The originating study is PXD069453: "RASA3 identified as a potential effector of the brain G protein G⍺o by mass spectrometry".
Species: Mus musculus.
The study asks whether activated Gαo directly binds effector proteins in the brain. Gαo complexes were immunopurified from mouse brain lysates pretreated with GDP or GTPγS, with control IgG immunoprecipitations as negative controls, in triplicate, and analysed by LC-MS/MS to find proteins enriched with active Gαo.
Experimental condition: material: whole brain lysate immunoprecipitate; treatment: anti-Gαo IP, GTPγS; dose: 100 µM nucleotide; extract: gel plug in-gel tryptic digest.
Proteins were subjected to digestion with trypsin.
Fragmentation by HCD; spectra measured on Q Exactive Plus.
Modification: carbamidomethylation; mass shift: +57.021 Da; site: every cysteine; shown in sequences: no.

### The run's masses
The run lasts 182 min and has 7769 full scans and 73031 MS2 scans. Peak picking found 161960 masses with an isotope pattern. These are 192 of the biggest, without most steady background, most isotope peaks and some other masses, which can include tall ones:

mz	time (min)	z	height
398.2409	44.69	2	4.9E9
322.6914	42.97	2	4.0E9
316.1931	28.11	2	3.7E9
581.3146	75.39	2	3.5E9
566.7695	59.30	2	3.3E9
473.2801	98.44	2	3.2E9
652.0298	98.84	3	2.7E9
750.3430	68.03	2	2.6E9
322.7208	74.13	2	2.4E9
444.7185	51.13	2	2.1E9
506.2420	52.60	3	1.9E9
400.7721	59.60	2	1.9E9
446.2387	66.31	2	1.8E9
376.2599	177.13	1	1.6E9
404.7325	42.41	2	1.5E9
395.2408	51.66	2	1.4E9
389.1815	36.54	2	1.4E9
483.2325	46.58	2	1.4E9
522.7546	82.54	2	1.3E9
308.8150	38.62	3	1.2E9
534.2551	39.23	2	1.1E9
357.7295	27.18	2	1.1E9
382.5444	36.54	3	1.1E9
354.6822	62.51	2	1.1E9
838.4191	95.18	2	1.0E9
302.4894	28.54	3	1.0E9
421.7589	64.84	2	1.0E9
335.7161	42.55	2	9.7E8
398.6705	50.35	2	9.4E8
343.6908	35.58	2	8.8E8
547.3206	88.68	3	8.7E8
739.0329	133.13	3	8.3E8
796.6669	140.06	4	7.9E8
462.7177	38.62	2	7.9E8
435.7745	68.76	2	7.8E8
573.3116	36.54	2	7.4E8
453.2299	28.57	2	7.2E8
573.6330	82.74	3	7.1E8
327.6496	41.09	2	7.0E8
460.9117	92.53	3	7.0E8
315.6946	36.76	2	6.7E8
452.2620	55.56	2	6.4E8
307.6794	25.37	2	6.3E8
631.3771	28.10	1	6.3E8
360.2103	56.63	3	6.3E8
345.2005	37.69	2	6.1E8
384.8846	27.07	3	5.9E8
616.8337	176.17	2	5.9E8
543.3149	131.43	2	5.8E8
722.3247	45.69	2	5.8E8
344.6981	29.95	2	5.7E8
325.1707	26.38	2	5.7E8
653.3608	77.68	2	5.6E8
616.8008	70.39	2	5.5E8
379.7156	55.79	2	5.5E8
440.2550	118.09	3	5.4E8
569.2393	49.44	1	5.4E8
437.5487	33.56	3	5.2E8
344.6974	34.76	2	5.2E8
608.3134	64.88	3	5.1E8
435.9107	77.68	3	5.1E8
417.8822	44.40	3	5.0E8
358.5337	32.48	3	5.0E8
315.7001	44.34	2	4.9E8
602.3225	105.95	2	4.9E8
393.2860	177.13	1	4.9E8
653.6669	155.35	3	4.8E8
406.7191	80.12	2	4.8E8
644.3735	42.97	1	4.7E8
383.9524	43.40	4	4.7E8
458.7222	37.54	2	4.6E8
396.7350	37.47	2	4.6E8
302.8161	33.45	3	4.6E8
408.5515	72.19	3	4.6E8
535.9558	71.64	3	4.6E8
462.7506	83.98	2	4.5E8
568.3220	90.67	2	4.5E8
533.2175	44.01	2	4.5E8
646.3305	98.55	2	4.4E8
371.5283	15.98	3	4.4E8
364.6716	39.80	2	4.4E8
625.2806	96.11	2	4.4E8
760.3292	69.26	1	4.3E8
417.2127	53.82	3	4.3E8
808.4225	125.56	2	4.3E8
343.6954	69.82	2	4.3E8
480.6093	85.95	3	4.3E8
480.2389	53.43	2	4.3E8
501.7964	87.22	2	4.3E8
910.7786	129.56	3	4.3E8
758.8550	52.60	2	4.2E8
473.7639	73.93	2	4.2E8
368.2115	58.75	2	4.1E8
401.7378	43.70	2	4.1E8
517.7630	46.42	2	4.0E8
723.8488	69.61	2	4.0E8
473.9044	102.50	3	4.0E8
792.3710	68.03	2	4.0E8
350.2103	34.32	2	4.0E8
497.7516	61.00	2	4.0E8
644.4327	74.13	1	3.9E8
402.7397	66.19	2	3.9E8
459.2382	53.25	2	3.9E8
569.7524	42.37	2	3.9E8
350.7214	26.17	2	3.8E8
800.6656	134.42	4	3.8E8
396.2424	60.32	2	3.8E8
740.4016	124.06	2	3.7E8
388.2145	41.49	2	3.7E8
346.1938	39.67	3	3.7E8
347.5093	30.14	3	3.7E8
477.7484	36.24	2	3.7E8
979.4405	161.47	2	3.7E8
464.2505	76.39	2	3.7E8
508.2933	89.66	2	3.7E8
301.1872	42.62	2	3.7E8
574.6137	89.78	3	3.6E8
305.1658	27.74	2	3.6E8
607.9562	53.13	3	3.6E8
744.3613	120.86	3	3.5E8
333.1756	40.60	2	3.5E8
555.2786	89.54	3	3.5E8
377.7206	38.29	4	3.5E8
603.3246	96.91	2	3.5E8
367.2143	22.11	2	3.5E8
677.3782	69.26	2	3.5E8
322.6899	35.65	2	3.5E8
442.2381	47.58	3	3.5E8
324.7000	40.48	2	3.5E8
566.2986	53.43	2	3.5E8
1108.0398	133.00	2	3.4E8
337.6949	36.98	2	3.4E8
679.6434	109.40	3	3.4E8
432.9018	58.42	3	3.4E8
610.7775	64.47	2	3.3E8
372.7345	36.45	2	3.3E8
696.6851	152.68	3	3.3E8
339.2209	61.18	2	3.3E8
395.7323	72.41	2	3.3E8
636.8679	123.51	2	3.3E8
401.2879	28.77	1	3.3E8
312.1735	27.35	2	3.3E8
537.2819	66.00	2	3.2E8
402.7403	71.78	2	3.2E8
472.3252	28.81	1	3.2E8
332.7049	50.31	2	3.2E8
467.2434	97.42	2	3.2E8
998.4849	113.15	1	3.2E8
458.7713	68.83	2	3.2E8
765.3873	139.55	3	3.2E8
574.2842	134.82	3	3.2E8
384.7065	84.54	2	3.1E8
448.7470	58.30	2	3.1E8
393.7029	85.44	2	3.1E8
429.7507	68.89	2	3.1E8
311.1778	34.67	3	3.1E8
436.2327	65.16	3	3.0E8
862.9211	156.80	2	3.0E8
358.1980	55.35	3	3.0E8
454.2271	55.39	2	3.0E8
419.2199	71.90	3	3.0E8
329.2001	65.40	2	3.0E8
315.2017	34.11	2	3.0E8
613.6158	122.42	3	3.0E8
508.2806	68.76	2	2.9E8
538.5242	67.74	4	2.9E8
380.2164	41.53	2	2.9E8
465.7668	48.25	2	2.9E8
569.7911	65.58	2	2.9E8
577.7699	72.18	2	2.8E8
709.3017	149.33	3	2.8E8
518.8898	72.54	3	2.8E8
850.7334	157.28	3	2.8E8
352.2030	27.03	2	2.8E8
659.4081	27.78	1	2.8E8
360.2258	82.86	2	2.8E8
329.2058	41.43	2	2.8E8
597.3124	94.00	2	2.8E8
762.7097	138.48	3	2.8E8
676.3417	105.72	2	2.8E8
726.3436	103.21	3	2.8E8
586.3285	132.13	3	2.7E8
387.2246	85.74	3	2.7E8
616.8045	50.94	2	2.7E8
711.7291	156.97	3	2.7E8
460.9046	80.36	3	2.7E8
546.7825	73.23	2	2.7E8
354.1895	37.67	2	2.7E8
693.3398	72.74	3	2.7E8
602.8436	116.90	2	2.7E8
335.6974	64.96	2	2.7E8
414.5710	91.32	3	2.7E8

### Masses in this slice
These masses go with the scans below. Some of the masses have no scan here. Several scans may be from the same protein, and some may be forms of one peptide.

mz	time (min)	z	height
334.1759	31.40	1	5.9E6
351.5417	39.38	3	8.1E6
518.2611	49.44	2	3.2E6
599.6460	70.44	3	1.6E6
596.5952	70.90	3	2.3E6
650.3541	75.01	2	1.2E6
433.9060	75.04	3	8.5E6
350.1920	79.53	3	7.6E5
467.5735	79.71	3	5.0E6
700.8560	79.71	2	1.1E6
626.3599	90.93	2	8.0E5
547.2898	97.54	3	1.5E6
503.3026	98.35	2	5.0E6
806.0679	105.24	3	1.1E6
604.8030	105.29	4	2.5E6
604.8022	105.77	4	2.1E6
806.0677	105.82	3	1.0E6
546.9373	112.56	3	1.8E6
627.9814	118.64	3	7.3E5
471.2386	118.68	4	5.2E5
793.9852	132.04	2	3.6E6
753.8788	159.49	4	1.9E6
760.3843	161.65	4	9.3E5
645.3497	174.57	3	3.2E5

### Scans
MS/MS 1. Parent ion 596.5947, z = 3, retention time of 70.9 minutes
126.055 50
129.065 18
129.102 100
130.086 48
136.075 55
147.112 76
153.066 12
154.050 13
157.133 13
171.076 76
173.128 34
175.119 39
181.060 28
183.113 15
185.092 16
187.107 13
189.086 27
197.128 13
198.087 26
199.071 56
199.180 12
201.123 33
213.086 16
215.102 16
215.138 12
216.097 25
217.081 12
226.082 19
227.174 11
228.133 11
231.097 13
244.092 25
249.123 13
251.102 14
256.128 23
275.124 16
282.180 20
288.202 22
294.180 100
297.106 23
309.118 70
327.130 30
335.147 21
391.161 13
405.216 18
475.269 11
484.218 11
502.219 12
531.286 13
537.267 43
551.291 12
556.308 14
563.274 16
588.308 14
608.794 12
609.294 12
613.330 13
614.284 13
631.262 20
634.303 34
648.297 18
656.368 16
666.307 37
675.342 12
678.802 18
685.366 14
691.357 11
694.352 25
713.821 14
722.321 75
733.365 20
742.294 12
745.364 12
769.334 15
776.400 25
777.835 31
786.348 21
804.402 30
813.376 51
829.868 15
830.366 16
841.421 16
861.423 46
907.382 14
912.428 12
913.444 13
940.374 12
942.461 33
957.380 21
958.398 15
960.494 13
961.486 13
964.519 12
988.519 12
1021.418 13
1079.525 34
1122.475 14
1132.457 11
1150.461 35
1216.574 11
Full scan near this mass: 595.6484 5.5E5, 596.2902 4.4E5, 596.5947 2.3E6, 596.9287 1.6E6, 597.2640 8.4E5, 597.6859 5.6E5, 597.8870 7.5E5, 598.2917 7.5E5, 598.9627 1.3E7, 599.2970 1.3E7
Leading candidate: ESQSEREEFENEFK, probability 0.99
Fragment matches:
  129.102 y1-H2O
  130.086 y1-NH3
  147.112 y1
  189.086 a2
  199.071 b2-H2O
  217.081 b2
  294.180 y2
  327.130 b3-H2O
  391.161 int(FEN)
  405.216 y3-H2O
  537.267 y4
  614.284 y9^2
  648.297 y5-H2O
  666.307 y5
  678.802 y10^2
  722.321 y11^2
  777.835 y12-NH3^2
  786.348 y12^2
  813.376 y6
  829.868 y13^2
  830.366 y13^2 iso1
  957.380 b8-H2O
  1122.475 b9

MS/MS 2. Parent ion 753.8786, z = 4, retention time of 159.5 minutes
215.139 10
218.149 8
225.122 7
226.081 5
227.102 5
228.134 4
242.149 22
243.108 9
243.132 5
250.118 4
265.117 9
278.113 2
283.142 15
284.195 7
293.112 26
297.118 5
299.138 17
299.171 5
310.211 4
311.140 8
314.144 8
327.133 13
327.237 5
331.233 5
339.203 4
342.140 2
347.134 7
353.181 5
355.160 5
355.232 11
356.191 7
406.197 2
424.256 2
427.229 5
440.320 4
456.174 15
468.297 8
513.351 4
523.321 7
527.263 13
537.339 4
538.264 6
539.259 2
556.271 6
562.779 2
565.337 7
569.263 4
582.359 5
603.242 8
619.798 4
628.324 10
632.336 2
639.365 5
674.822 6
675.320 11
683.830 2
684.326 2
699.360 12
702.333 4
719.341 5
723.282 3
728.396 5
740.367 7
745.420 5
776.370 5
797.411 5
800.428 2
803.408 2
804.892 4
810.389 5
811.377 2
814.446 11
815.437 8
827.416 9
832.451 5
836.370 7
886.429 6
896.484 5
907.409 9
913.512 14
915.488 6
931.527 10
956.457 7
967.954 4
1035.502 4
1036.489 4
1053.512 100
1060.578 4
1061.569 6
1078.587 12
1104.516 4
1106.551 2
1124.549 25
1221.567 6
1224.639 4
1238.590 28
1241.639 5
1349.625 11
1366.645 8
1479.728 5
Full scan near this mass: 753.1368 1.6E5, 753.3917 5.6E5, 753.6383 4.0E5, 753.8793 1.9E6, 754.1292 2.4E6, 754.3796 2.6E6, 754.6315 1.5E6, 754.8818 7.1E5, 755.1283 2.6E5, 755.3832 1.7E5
Leading candidate: LGLALNYSVFYYEIQNAPEQACHLAK, probability 0.99
Fragment matches:
  215.139 int(EI-CO)
  218.149 y2
  225.122 int(EI-H2O)
  227.102 int(PE)
  228.134 int(LN)
  242.149 int(IQ)
  243.108 int(QN)
  243.132 int(EI)
  250.118 int(NY-CO)
  265.117 int(YE-CO)
  278.113 int(NY)
  283.142 int(FY-CO)
  284.195 b3
  293.112 int(YE)
  299.138 int(YY-CO)
  299.171 int(ALN)
  311.140 int(FY)
  314.144 int(QNA)
  327.133 int(YY)
  327.237 a4
  331.233 y3
  355.160 int(PEQ)
  355.232 b4
  356.191 int(IQN)
  406.197 int(YEI)
  427.229 int(IQNA)
  456.174 int(YYE)
  468.297 y4
  527.263 y9^2
  562.779 y10^2
  565.337 b6-NH3
  582.359 b6
  603.242 int(FYYE)
  619.798 y11^2
  628.324 y5
  674.822 y12-H2O^2
  675.320 y12-NH3^2
  683.830 y12^2
  684.326 y12^2 iso1
  699.360 y6
  723.282 int(PEQACH)
  728.396 b7-NH3
  740.367 y13^2
  745.420 b7
  804.892 y14^2
  810.389 y7-NH3
  814.446 b8-H2O
  815.437 b8-NH3
  827.416 y7
  832.451 b8
  886.429 y15^2
  913.512 b9-H2O
  931.527 b9
  956.457 y8
  967.954 y16^2
  1035.502 y9-H2O
  1036.489 y9-NH3
  1053.512 y9
  1060.578 b10-H2O
  1061.569 b10-NH3
  1078.587 b10
  1106.551 y10-H2O
  1124.549 y10
  1221.567 y11-NH3
  1224.639 b11-NH3
  1238.590 y11
  1241.639 b11
  1349.625 y12-NH3
  1366.645 y12
  1479.728 y13

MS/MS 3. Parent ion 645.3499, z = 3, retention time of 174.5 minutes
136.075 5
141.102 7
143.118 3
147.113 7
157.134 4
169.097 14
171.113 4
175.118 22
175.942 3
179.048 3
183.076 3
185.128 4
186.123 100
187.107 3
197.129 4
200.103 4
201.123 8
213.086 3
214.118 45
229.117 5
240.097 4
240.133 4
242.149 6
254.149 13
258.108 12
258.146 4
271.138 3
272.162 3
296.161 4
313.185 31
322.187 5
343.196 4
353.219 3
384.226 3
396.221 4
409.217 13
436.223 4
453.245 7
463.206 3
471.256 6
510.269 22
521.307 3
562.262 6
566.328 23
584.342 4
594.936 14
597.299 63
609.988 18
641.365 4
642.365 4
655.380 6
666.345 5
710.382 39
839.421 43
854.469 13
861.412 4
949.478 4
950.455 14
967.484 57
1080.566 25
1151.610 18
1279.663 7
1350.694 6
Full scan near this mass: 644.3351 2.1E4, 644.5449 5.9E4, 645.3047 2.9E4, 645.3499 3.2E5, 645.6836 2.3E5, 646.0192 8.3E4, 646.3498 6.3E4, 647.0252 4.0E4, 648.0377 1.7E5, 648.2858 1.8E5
Leading candidate: NVVASLAQALQELSTSFR, probability 0.99
Fragment matches:
  143.118 int(VA-CO)
  157.134 int(LA-CO)
  171.113 int(VA)
  175.118 y1
  185.128 int(LA)
  186.123 a2
  200.103 int(AQ)
  201.123 int(SL)
  214.118 b2
  240.097 int(QE-H2O)
  240.133 int(VAS-H2O)
  242.149 int(LQ)
  254.149 int(ASL-H2O)
  258.108 int(QE)
  258.146 int(VAS)
  271.138 int(AQA)
  272.162 int(ASL)
  296.161 b3-NH3
  313.185 b3
  322.187 y2
  343.196 int(ASLA)
  384.226 b4
  409.217 y3
  453.245 b5-H2O
  471.256 b5
  510.269 y4
  566.328 b6-H2O
  584.342 b6
  597.299 y5
  655.380 b7
  710.382 y6
  839.421 y7
  854.469 b9
  949.478 y8-H2O
  950.455 y8-NH3
  967.484 y8
  1080.566 y9
  1151.610 y10
  1279.663 y11
  1350.694 y12

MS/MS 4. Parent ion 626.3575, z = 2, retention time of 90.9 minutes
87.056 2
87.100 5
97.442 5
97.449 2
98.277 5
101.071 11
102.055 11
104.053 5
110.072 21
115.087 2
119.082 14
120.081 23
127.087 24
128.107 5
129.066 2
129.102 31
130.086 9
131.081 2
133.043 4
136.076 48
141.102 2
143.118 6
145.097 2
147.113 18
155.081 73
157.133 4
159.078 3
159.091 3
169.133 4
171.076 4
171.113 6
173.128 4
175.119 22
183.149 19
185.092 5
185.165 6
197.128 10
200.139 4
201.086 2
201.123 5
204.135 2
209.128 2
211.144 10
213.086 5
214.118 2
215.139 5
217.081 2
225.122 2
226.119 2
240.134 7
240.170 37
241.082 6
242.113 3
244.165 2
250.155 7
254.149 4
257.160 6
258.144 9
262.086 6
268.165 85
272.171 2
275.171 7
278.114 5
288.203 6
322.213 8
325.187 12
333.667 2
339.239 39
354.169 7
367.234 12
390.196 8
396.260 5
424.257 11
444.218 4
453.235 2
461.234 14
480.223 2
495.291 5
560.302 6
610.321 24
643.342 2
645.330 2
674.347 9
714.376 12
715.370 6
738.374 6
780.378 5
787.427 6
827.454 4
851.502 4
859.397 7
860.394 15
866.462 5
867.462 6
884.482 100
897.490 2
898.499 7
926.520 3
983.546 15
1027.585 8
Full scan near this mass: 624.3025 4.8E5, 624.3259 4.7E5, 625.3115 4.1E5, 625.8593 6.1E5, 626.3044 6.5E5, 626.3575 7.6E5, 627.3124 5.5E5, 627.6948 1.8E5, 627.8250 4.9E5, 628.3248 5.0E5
Leading candidate: GPIVPLNVADQK via the M+1 peak, probability 0.90
Fragment matches:
  87.056 immonium N
  101.071 immonium Q
  127.087 a2
  129.102 y1-H2O
  130.086 y1-NH3
  143.118 int(VA-CO)
  147.113 y1
  155.081 b2
  169.133 int(VP-CO)
  171.113 int(VA)
  183.149 int(PI-CO)
  197.128 int(VP)
  211.144 int(PI)
  214.118 int(NV)
  240.170 a3
  250.155 b3-H2O
  257.160 y2-H2O
  258.144 y2-NH3
  268.165 b3
  275.171 y2
  325.187 int(PLN)
  339.239 a4
  367.234 b4
  390.196 y3
  424.257 int(VPLN)
  461.234 y4
  495.291 int(PLNVA)
  560.302 y5
  610.321 int(PLNVAD)
  674.347 y6
  787.427 y7
  867.462 y8-NH3
  884.482 y8
  983.546 y9

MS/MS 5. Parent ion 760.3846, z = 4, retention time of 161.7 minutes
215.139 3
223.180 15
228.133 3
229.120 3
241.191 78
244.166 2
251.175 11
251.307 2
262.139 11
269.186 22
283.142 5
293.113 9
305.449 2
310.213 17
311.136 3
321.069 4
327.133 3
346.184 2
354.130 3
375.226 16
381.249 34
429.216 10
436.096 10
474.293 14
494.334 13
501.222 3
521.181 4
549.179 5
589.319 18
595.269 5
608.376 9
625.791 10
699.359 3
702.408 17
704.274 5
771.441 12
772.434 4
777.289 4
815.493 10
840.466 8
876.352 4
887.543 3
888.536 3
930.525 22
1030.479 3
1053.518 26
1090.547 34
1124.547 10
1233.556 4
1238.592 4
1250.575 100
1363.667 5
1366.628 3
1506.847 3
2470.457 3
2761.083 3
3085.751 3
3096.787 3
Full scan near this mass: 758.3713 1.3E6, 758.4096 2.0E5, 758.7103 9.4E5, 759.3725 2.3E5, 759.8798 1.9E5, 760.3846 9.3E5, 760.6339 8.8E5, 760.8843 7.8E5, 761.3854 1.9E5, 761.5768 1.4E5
Leading candidate: (+26)-LGLALNYSVFYYEIQNAPEQACHLAK, probability 0.40; or none of these, probability 0.60
Fragment matches:
  283.142 int(NAP)
  310.213 b3
  381.249 b4
  494.334 b5
  608.376 b6
  699.359 y6
  771.441 b7
  840.466 b8-H2O
  1053.518 y9
  1124.547 y10
  1238.592 y11

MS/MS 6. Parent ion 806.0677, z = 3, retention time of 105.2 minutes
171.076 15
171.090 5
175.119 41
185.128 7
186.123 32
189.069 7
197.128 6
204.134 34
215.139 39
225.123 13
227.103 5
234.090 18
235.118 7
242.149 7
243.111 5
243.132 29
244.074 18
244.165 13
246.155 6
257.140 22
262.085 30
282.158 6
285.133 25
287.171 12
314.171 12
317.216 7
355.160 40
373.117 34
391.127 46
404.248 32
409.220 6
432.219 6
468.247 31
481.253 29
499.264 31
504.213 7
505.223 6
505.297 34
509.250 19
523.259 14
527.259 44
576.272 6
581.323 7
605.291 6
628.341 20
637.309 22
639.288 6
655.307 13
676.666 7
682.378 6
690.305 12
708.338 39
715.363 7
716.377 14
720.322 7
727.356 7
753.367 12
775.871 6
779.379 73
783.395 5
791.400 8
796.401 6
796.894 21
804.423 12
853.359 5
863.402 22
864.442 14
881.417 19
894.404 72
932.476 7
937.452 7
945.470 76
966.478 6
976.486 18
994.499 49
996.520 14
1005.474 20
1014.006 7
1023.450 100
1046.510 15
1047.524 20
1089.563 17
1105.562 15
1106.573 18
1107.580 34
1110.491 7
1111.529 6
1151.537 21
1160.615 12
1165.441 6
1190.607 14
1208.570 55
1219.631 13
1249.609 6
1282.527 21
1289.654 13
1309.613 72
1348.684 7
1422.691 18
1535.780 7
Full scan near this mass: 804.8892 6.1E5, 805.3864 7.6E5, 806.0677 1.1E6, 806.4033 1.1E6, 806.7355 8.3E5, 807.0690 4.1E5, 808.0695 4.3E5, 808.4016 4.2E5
Leading candidate: Q(deam)LFHPEQLITGKEDAANNYAR, probability 0.98
Fragment matches:
  175.119 y1
  186.123 int(GK)
  215.139 a2
  225.123 b2-H2O
  227.103 int(PE)
  235.118 int(HP)
  242.149 int(QL)
  243.132 b2
  246.155 y2
  257.140 int(FH-CO)
  285.133 int(FH)
  287.171 int(TGK)
  355.160 int(PEQ)
  409.220 y3
  468.247 int(PEQL)
  499.264 a4
  509.250 b4-H2O
  523.259 y4
  527.259 b4
  576.272 y10^2
  637.309 y5
  655.307 y12^2
  682.378 int(PEQLIT)
  708.338 y6
  753.367 b6
  779.379 y7
  863.402 b7-H2O
  881.417 b7
  894.404 y8
  945.470 y17^2
  976.486 b8-H2O
  994.499 b8
  1005.474 y18-NH3^2
  1014.006 y18^2
  1023.450 y9
  1089.563 b9-H2O
  1107.580 b9
  1151.537 y10
  1190.607 b10-H2O
  1208.570 y11
  1309.613 y12
  1422.691 y13
  1535.780 y14

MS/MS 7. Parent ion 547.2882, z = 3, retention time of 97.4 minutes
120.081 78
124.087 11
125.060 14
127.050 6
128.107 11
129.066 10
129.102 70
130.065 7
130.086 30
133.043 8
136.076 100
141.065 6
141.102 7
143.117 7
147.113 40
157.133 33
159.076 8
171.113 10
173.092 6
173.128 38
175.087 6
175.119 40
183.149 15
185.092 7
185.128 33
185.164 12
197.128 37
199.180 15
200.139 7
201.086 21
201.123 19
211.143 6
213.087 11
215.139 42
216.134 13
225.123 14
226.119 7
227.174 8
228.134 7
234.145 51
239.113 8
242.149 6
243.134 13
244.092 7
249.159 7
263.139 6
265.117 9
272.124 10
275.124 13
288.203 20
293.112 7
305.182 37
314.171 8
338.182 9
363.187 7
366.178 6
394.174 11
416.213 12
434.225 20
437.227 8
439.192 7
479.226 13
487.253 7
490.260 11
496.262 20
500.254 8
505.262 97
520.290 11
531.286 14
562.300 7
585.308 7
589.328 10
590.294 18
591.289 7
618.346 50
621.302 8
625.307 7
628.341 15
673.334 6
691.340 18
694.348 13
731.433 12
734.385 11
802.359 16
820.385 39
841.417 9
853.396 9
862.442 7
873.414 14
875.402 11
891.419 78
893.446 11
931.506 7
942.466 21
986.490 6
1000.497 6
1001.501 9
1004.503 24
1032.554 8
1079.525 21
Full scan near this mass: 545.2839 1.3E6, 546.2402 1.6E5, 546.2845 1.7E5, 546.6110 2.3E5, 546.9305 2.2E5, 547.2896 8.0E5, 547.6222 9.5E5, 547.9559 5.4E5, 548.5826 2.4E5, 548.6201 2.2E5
Leading candidate: ELEVHTEALIAEASK, probability 0.99
Fragment matches:
  129.102 y1-H2O
  130.086 y1-NH3
  147.113 y1
  215.139 a2
  216.134 y2-H2O
  225.123 b2-H2O
  234.145 y2
  243.134 b2
  272.124 int(AEA)
  305.182 y3
  314.171 int(EAL)
  338.182 int(VHT)
  366.178 int(EVH)
  416.213 y4-H2O
  434.225 y4
  439.192 int(HTEA)
  487.253 y5-H2O
  505.262 y5
  585.308 y11^2
  590.294 b5-H2O
  618.346 y6
  691.340 b6-H2O
  731.433 y7
  820.385 b7-H2O
  891.419 b8-H2O
  931.506 y9
  1004.503 b9-H2O
  1032.554 y10

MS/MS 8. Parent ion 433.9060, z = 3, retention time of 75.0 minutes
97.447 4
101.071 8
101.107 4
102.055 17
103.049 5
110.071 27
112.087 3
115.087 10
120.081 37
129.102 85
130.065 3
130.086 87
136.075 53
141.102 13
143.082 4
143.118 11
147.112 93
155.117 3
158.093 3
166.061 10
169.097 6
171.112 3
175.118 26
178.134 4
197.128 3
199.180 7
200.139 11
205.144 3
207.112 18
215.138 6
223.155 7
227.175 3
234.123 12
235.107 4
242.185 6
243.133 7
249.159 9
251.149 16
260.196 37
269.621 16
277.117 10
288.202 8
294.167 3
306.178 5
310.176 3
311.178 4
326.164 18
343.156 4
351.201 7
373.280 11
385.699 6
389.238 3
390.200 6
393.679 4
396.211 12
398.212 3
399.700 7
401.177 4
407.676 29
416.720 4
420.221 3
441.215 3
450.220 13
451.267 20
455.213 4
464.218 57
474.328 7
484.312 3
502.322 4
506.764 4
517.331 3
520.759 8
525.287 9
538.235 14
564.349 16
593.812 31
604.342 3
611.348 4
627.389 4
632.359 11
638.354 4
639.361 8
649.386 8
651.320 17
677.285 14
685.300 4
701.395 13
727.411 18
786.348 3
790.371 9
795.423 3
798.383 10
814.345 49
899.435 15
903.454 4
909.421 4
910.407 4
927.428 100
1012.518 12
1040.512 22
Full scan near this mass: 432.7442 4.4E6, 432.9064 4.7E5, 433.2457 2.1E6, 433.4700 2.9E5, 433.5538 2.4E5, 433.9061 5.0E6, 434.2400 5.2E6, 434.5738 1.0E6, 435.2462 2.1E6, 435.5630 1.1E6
Leading candidate: LHREDFEILK, probability 0.50; or LHREDFEIIK, probability 0.50
Fragment matches (top candidate):
  101.107 immonium K
  102.055 immonium E
  110.071 immonium H
  112.087 immonium R-NH3
  120.081 immonium F
  129.102 y1-H2O
  130.086 y1-NH3
  147.112 y1
  199.180 int(IL-CO)
  215.138 int(EI-CO)
  223.155 a2
  227.175 int(IL)
  242.185 y2-H2O
  243.133 int(EI)
  251.149 b2
  260.196 y2
  277.117 int(FE)
  294.167 int(HR)
  326.164 b5^2
  373.280 y3
  389.238 b3-H2O
  390.200 int(FEI)
  396.211 y9^3
  399.700 b6^2
  401.177 int(RED)
  455.213 b7-H2O^2
  464.218 b7^2
  484.312 y4-H2O
  502.322 y4
  520.759 b8^2
  525.287 y8^2
  538.235 int(HRED)
  593.812 y9^2
  632.359 y5-NH3
  649.386 y5
  651.320 b5
  798.383 b6
  899.435 a7
  909.421 b7-H2O
  910.407 b7-NH3
  927.428 b7
  1012.518 a8
  1040.512 b8

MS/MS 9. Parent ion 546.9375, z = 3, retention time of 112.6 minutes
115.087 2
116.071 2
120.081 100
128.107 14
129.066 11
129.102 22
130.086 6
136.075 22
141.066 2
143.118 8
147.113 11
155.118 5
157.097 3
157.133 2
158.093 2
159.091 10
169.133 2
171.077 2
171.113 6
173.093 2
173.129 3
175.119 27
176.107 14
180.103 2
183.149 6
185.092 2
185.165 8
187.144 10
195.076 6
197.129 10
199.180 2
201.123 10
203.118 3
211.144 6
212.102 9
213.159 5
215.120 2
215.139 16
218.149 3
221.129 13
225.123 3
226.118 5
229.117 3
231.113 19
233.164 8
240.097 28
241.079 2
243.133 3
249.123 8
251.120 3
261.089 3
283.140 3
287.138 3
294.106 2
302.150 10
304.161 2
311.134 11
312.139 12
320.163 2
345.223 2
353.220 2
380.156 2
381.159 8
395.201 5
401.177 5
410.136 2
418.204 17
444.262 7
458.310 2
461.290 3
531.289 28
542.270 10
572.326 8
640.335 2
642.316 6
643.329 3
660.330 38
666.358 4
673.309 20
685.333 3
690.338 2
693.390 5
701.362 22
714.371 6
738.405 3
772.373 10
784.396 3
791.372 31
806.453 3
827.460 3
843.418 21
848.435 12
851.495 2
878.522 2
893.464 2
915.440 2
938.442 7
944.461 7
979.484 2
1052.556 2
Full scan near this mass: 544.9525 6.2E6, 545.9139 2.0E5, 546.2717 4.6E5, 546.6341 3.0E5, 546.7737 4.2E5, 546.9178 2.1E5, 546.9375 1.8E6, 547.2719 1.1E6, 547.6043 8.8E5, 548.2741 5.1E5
Leading candidate: KLAMQEFMEINER, probability 0.99
Fragment matches:
  120.081 immonium F
  158.093 y1-NH3
  175.119 y1
  287.138 y2-NH3
  304.161 y2
  401.177 y3-NH3
  418.204 y3
  444.262 b4
  531.289 y4
  572.326 b5
  642.316 y5-H2O
  660.330 y5
  701.362 b6
  791.372 y6
  848.435 b7
  938.442 y7

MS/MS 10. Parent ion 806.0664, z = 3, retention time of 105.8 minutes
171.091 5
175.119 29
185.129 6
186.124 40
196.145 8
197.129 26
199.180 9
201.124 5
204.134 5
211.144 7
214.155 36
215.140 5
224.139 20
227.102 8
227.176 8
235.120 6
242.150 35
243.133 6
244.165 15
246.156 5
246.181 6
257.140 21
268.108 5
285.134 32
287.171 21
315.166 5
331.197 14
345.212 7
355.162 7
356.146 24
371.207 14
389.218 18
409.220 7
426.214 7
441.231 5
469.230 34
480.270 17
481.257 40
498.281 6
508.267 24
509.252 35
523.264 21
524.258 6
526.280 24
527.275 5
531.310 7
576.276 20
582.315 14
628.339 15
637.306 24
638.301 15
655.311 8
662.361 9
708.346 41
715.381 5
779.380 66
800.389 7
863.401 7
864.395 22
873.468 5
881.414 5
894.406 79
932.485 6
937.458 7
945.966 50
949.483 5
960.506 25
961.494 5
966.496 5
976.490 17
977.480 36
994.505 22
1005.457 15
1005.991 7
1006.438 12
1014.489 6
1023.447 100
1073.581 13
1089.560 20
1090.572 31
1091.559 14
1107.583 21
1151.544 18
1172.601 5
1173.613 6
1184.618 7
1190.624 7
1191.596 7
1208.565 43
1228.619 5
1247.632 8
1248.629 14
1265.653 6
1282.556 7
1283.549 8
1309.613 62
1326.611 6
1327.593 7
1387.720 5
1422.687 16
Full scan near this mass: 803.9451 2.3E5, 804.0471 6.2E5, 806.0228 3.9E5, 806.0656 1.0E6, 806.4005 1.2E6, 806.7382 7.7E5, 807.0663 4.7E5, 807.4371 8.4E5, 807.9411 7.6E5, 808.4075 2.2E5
Same precursor as scan 6. A modification may sit on another residue here, which would move the fragments between the two sites. Shared peaks include scan 6's y8, y9, y10, y10^2, y11, y12, y12^2 and y13.
Leading candidate: QLFHPEQ(deam)LITGKEDAANNYAR, probability 0.95
Fragment matches:
  175.119 y1
  186.124 int(GK)
  197.129 int(IT-H2O)
  199.180 int(LI-CO)
  214.155 a2
  215.140 int(IT)
  224.139 b2-H2O
  227.102 int(PE)
  227.176 int(LI)
  235.120 int(HP)
  242.150 b2
  243.133 int(Q(deam)L)
  246.156 y2
  257.140 int(FH-CO)
  285.134 int(FH)
  287.171 int(TGK)
  315.166 int(GKE)
  356.146 int(PEQ(deam))
  371.207 b3-H2O
  389.218 b3
  409.220 y3
  469.230 int(PEQ(deam)L)
  498.281 a4
  508.267 b4-H2O
  509.252 b4-NH3
  523.264 y4
  526.280 b4
  576.276 y10^2
  582.315 int(PEQ(deam)LI)
  637.306 y5
  655.311 y12^2
  708.346 y6
  779.380 y7
  800.389 precursor-NH3^3
  863.401 b7-H2O
  864.395 b7-NH3
  881.414 b7
  894.406 y8
  937.458 y17-NH3^2
  945.966 y17^2
  976.490 b8-H2O
  977.480 b8-NH3
  994.505 b8
  1014.489 y18^2
  1023.447 y9
  1107.583 b9
  1151.544 y10
  1190.624 b10-H2O
  1191.596 b10-NH3
  1208.565 y11
  1247.632 b11-H2O
  1248.629 b11-NH3
  1265.653 b11
  1309.613 y12
  1422.687 y13

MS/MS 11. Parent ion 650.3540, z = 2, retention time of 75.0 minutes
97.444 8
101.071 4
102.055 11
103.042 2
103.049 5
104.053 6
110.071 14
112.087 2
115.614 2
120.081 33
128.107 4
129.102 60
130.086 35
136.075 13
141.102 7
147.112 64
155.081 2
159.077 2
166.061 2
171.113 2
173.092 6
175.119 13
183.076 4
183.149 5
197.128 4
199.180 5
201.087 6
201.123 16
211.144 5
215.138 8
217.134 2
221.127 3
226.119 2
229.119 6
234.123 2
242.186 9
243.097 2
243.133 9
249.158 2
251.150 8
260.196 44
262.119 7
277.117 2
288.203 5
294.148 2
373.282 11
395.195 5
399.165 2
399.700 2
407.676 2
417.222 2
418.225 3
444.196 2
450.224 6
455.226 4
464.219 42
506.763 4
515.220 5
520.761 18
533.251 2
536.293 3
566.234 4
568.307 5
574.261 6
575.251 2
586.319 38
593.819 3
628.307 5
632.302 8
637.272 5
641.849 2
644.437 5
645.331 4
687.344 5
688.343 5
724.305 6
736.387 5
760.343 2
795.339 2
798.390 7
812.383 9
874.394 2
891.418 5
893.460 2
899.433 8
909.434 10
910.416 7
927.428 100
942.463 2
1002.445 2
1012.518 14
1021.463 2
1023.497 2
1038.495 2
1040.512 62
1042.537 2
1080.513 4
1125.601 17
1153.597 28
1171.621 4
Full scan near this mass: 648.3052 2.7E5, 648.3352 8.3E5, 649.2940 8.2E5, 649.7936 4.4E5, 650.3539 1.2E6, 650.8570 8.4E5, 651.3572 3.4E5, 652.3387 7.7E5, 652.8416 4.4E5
Leading candidate: LHREDFEILK, probability 0.50; or LHREDFEIIK, probability 0.50
Fragment matches (top candidate):
  102.055 immonium E
  110.071 immonium H
  112.087 immonium R-NH3
  120.081 immonium F
  129.102 y1-H2O
  130.086 y1-NH3
  147.112 y1
  215.138 int(EI-CO)
  242.186 y2-H2O
  243.133 int(EI)
  251.150 b2
  260.196 y2
  277.117 int(FE)
  373.282 y3
  399.700 b6^2
  464.219 b7^2
  520.761 b8^2
  536.293 b4
  593.819 y9^2
  798.390 b6
  893.460 y7
  899.433 a7
  927.428 b7
  1012.518 a8
  1040.512 b8
  1125.601 a9
  1153.597 b9

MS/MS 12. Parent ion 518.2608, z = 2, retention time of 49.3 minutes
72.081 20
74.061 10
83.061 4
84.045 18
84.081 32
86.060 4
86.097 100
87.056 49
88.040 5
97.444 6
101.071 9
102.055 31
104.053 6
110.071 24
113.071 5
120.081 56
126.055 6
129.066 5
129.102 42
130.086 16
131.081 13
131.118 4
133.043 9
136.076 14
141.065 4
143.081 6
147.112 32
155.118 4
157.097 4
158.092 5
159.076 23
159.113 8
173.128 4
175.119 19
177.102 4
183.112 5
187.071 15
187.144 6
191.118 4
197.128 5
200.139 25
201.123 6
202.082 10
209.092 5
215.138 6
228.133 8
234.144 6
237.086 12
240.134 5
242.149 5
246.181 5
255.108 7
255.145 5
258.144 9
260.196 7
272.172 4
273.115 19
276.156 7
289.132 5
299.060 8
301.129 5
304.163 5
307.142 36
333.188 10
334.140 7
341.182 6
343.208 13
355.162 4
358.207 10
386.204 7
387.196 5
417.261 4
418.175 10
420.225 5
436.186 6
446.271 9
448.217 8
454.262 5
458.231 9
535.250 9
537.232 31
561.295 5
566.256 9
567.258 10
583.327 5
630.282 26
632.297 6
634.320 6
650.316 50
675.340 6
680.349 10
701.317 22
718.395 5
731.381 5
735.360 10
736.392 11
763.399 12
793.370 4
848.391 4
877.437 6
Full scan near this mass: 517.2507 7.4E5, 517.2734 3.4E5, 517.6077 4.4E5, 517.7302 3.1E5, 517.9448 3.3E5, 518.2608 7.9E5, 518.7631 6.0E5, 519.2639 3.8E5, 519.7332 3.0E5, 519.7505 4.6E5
Leading candidate: ASNILTECK, probability 0.99
Fragment matches:
  74.061 immonium T
  84.045 immonium E-H2O
  84.081 immonium K-NH3
  86.097 immonium L/I
  87.056 immonium N
  102.055 immonium E
  129.102 y1-H2O
  130.086 y1-NH3
  131.081 a2
  133.043 immonium C(cam)
  141.065 b2-H2O
  147.112 y1
  159.076 b2
  255.108 b3-H2O
  289.132 y2-H2O
  307.142 y2
  358.207 a4
  386.204 b4
  418.175 y3-H2O
  436.186 y3
  537.232 y4
  650.316 y5
  763.399 y6
  877.437 y7

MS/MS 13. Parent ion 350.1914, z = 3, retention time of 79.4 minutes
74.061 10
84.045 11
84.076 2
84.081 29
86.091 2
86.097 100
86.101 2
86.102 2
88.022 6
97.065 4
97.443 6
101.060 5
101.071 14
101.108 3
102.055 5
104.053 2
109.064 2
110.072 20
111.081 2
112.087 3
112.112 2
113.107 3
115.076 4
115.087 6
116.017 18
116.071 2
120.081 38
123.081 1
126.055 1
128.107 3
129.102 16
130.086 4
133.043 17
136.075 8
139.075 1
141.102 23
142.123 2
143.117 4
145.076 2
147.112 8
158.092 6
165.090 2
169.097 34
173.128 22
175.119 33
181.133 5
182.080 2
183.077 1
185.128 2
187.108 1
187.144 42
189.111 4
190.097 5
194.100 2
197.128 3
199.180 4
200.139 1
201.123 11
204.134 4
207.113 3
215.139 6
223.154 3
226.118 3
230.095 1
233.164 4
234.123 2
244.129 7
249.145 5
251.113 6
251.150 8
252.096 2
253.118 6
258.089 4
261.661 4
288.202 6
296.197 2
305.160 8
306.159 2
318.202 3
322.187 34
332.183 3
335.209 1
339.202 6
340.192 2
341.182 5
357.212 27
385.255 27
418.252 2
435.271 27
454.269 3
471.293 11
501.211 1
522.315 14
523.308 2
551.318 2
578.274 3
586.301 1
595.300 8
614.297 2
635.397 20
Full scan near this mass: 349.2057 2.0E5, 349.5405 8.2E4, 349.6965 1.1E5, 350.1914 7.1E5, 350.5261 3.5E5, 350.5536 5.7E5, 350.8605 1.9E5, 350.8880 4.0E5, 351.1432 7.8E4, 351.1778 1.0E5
Leading candidate: KDIPCIFR, probability 0.99
Fragment matches:
  84.081 immonium K-NH3
  86.097 immonium L/I
  101.108 a1
  112.087 immonium R-NH3
  120.081 immonium F
  133.043 immonium C(cam)
  158.092 y1-NH3
  175.119 y1
  226.118 b2-H2O
  244.129 b2
  305.160 y2-NH3
  322.187 y2
  339.202 b3-H2O
  357.212 b3
  435.271 y3
  454.269 b4
  578.274 y4-NH3
  586.301 a5
  595.300 y4
  614.297 b5

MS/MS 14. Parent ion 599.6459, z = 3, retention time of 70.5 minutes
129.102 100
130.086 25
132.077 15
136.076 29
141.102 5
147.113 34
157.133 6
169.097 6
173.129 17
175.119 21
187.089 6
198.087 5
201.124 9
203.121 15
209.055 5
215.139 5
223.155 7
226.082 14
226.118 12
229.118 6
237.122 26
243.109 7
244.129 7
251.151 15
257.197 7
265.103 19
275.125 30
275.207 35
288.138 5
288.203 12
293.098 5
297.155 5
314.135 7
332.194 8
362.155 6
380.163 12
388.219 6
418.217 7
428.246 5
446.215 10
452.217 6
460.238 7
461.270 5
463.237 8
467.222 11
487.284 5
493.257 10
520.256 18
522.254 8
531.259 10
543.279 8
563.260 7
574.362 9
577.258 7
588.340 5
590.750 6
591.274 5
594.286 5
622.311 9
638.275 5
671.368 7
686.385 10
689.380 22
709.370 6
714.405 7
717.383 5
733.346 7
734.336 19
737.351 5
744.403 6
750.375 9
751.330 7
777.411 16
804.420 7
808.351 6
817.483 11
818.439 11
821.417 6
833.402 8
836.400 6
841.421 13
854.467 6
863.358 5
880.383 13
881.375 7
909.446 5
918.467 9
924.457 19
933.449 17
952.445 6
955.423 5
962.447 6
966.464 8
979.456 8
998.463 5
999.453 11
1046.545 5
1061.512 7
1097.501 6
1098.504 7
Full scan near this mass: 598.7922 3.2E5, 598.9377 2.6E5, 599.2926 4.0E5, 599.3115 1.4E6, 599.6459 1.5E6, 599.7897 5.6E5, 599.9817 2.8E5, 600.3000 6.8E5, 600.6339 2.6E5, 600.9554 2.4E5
Leading candidate: NQHLEEEVKDLADKK via the M+1 peak, probability 0.99
Fragment matches:
  129.102 y1-H2O
  130.086 y1-NH3
  147.113 y1
  226.082 b2-NH3
  243.109 b2
  257.197 y2-H2O
  275.207 y2
  362.155 b3-H2O
  380.163 b3
  461.270 y4
  493.257 b4
  574.362 y5
  671.368 y6-H2O
  689.380 y6
  751.330 b6
  777.411 y13^2
  817.483 y7
  863.358 b7-NH3
  880.383 b7
  979.456 b8

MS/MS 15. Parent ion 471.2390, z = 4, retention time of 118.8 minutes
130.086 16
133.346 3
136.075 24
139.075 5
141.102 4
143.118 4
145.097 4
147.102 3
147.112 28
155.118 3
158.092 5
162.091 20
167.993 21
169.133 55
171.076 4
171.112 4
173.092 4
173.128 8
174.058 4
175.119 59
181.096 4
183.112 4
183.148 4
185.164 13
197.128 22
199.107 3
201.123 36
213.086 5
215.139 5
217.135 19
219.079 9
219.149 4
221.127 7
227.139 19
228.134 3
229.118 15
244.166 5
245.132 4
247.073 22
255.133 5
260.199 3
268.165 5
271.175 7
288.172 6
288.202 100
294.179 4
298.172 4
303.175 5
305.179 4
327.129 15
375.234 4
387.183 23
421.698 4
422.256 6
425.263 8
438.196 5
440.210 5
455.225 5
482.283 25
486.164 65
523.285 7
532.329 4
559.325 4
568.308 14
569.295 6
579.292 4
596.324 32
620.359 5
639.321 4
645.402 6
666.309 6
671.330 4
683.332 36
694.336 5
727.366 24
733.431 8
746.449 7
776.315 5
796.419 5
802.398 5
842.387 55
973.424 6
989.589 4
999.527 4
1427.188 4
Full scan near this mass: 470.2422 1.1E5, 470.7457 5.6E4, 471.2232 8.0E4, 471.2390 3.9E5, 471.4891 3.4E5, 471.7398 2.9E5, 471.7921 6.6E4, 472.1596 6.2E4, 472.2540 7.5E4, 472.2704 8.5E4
Leading candidate: DIKPDNILMDMNGHIR, probability 0.99
Fragment matches:
  158.092 y1-NH3
  175.119 y1
  201.123 a2
  213.086 int(PD)
  217.135 int(LM-CO)
  219.079 int(MD-CO)
  228.134 int(NI)
  229.118 b2
  245.132 int(LM)
  247.073 int(MD)
  271.175 y2-NH3
  288.202 y2
  327.129 int(PDN)
  421.698 y7^2
  425.263 y3
  440.210 int(PDNI)
  455.225 int(KPDN)
  482.283 y4
  569.295 b5
  579.292 y5-NH3
  596.324 y5
  666.309 b6-NH3
  683.332 b6
  727.366 y6
  796.419 b7
  842.387 y7
  973.424 y8

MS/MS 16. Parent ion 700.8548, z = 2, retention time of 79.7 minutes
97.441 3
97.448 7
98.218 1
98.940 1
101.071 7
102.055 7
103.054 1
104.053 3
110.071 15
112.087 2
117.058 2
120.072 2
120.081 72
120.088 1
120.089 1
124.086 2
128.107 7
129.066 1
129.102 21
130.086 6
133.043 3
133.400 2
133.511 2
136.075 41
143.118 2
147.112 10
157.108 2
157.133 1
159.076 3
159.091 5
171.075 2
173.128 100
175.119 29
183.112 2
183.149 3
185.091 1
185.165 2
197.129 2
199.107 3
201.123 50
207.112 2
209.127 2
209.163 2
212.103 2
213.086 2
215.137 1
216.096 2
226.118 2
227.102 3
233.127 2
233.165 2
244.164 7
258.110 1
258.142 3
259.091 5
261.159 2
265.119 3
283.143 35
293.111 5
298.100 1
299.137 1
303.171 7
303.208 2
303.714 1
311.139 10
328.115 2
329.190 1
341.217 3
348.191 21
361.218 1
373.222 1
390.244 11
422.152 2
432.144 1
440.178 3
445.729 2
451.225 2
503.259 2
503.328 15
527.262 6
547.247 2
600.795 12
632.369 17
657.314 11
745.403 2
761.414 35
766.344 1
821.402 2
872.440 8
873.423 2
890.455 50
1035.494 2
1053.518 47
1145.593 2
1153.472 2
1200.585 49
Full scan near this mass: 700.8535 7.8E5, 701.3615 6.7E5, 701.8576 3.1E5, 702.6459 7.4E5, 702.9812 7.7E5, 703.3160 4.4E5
Leading candidate: SIFYEEEISKR, probability 0.99
Fragment matches:
  102.055 immonium E
  112.087 immonium R-NH3
  120.081 immonium F
  136.075 immonium Y
  157.108 y1-H2O
  173.128 a2
  175.119 y1
  183.112 b2-H2O
  201.123 b2
  233.165 int(IF-CO)
  259.091 int(EE)
  261.159 int(IF)
  265.119 int(YE-CO)
  283.143 int(FY-CO)
  293.111 int(YE)
  311.139 int(FY)
  348.191 b3
  373.222 y3-NH3
  390.244 y3
  422.152 int(YEE)
  440.178 int(FYE)
  445.729 y7^2
  503.328 y4
  527.262 y8^2
  600.795 y9^2
  632.369 y5
  761.414 y6
  872.440 y7-H2O
  873.423 y7-NH3
  890.455 y7
  1053.518 y8
  1200.585 y9

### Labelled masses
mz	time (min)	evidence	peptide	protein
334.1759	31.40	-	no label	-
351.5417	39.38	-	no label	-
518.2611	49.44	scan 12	ASNILTECK	Cdc42bpa
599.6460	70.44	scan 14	NQHLEEEVKDLADKK via the M+1 peak	Cdc42bpa
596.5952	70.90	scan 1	ESQSEREEFENEFK	Cdc42bpa
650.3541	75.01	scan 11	LHREDFEILK (I or L uncertain)	Cdc42bpa (or a close relative)
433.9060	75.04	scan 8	LHREDFEILK (I or L uncertain)	Cdc42bpa (or a close relative)
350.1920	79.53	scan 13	KDIPCIFR	Cdc42bpa
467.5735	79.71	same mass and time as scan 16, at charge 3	SIFYEEEISKR	Cdc42bpa
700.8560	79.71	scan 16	SIFYEEEISKR	Cdc42bpa
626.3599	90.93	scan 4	GPIVPLNVADQK via the M+1 peak	-
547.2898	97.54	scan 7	ELEVHTEALIAEASK	Cdc42bpa
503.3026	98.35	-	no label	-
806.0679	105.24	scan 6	Q(deam)LFHPEQLITGKEDAANNYAR	Tuba1a (or a close relative)
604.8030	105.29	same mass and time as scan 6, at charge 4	Q(deam)LFHPEQLITGKEDAANNYAR	Tuba1a (or a close relative)
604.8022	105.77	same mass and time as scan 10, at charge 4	QLFHPEQ(deam)LITGKEDAANNYAR	Tuba1a (or a close relative)
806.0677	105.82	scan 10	QLFHPEQ(deam)LITGKEDAANNYAR	Tuba1a (or a close relative)
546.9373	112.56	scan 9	KLAMQEFMEINER	Cdc42bpa
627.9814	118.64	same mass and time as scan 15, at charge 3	DIKPDNILMDMNGHIR	Cdc42bpa
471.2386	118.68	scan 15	DIKPDNILMDMNGHIR	Cdc42bpa
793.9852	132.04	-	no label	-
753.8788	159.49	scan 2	LGLALNYSVFYYEIQNAPEQACHLAK	Ywhag
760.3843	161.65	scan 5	(+26)-LGLALNYSVFYYEIQNAPEQACHLAK (only a guess)	Ywhag, if the peptide is right
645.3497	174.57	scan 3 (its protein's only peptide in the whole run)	NVVASLAQALQELSTSFR	Stx16 (rests on one peptide)

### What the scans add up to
- Scans 1, 7, 8, 9, 11, 12, 13, 14, 15 and 16: 9 peptides of Serine/threonine-protein kinase MRCK alpha (Cdc42bpa, Q3UU96). These scans cover residues 72-81, 201-216, 573-585, 630-644, 697-707, 749-762, 797-811, 905-913 and 1144-1151 of its 1719 residues. 1 of the peptides could also come from a close relative.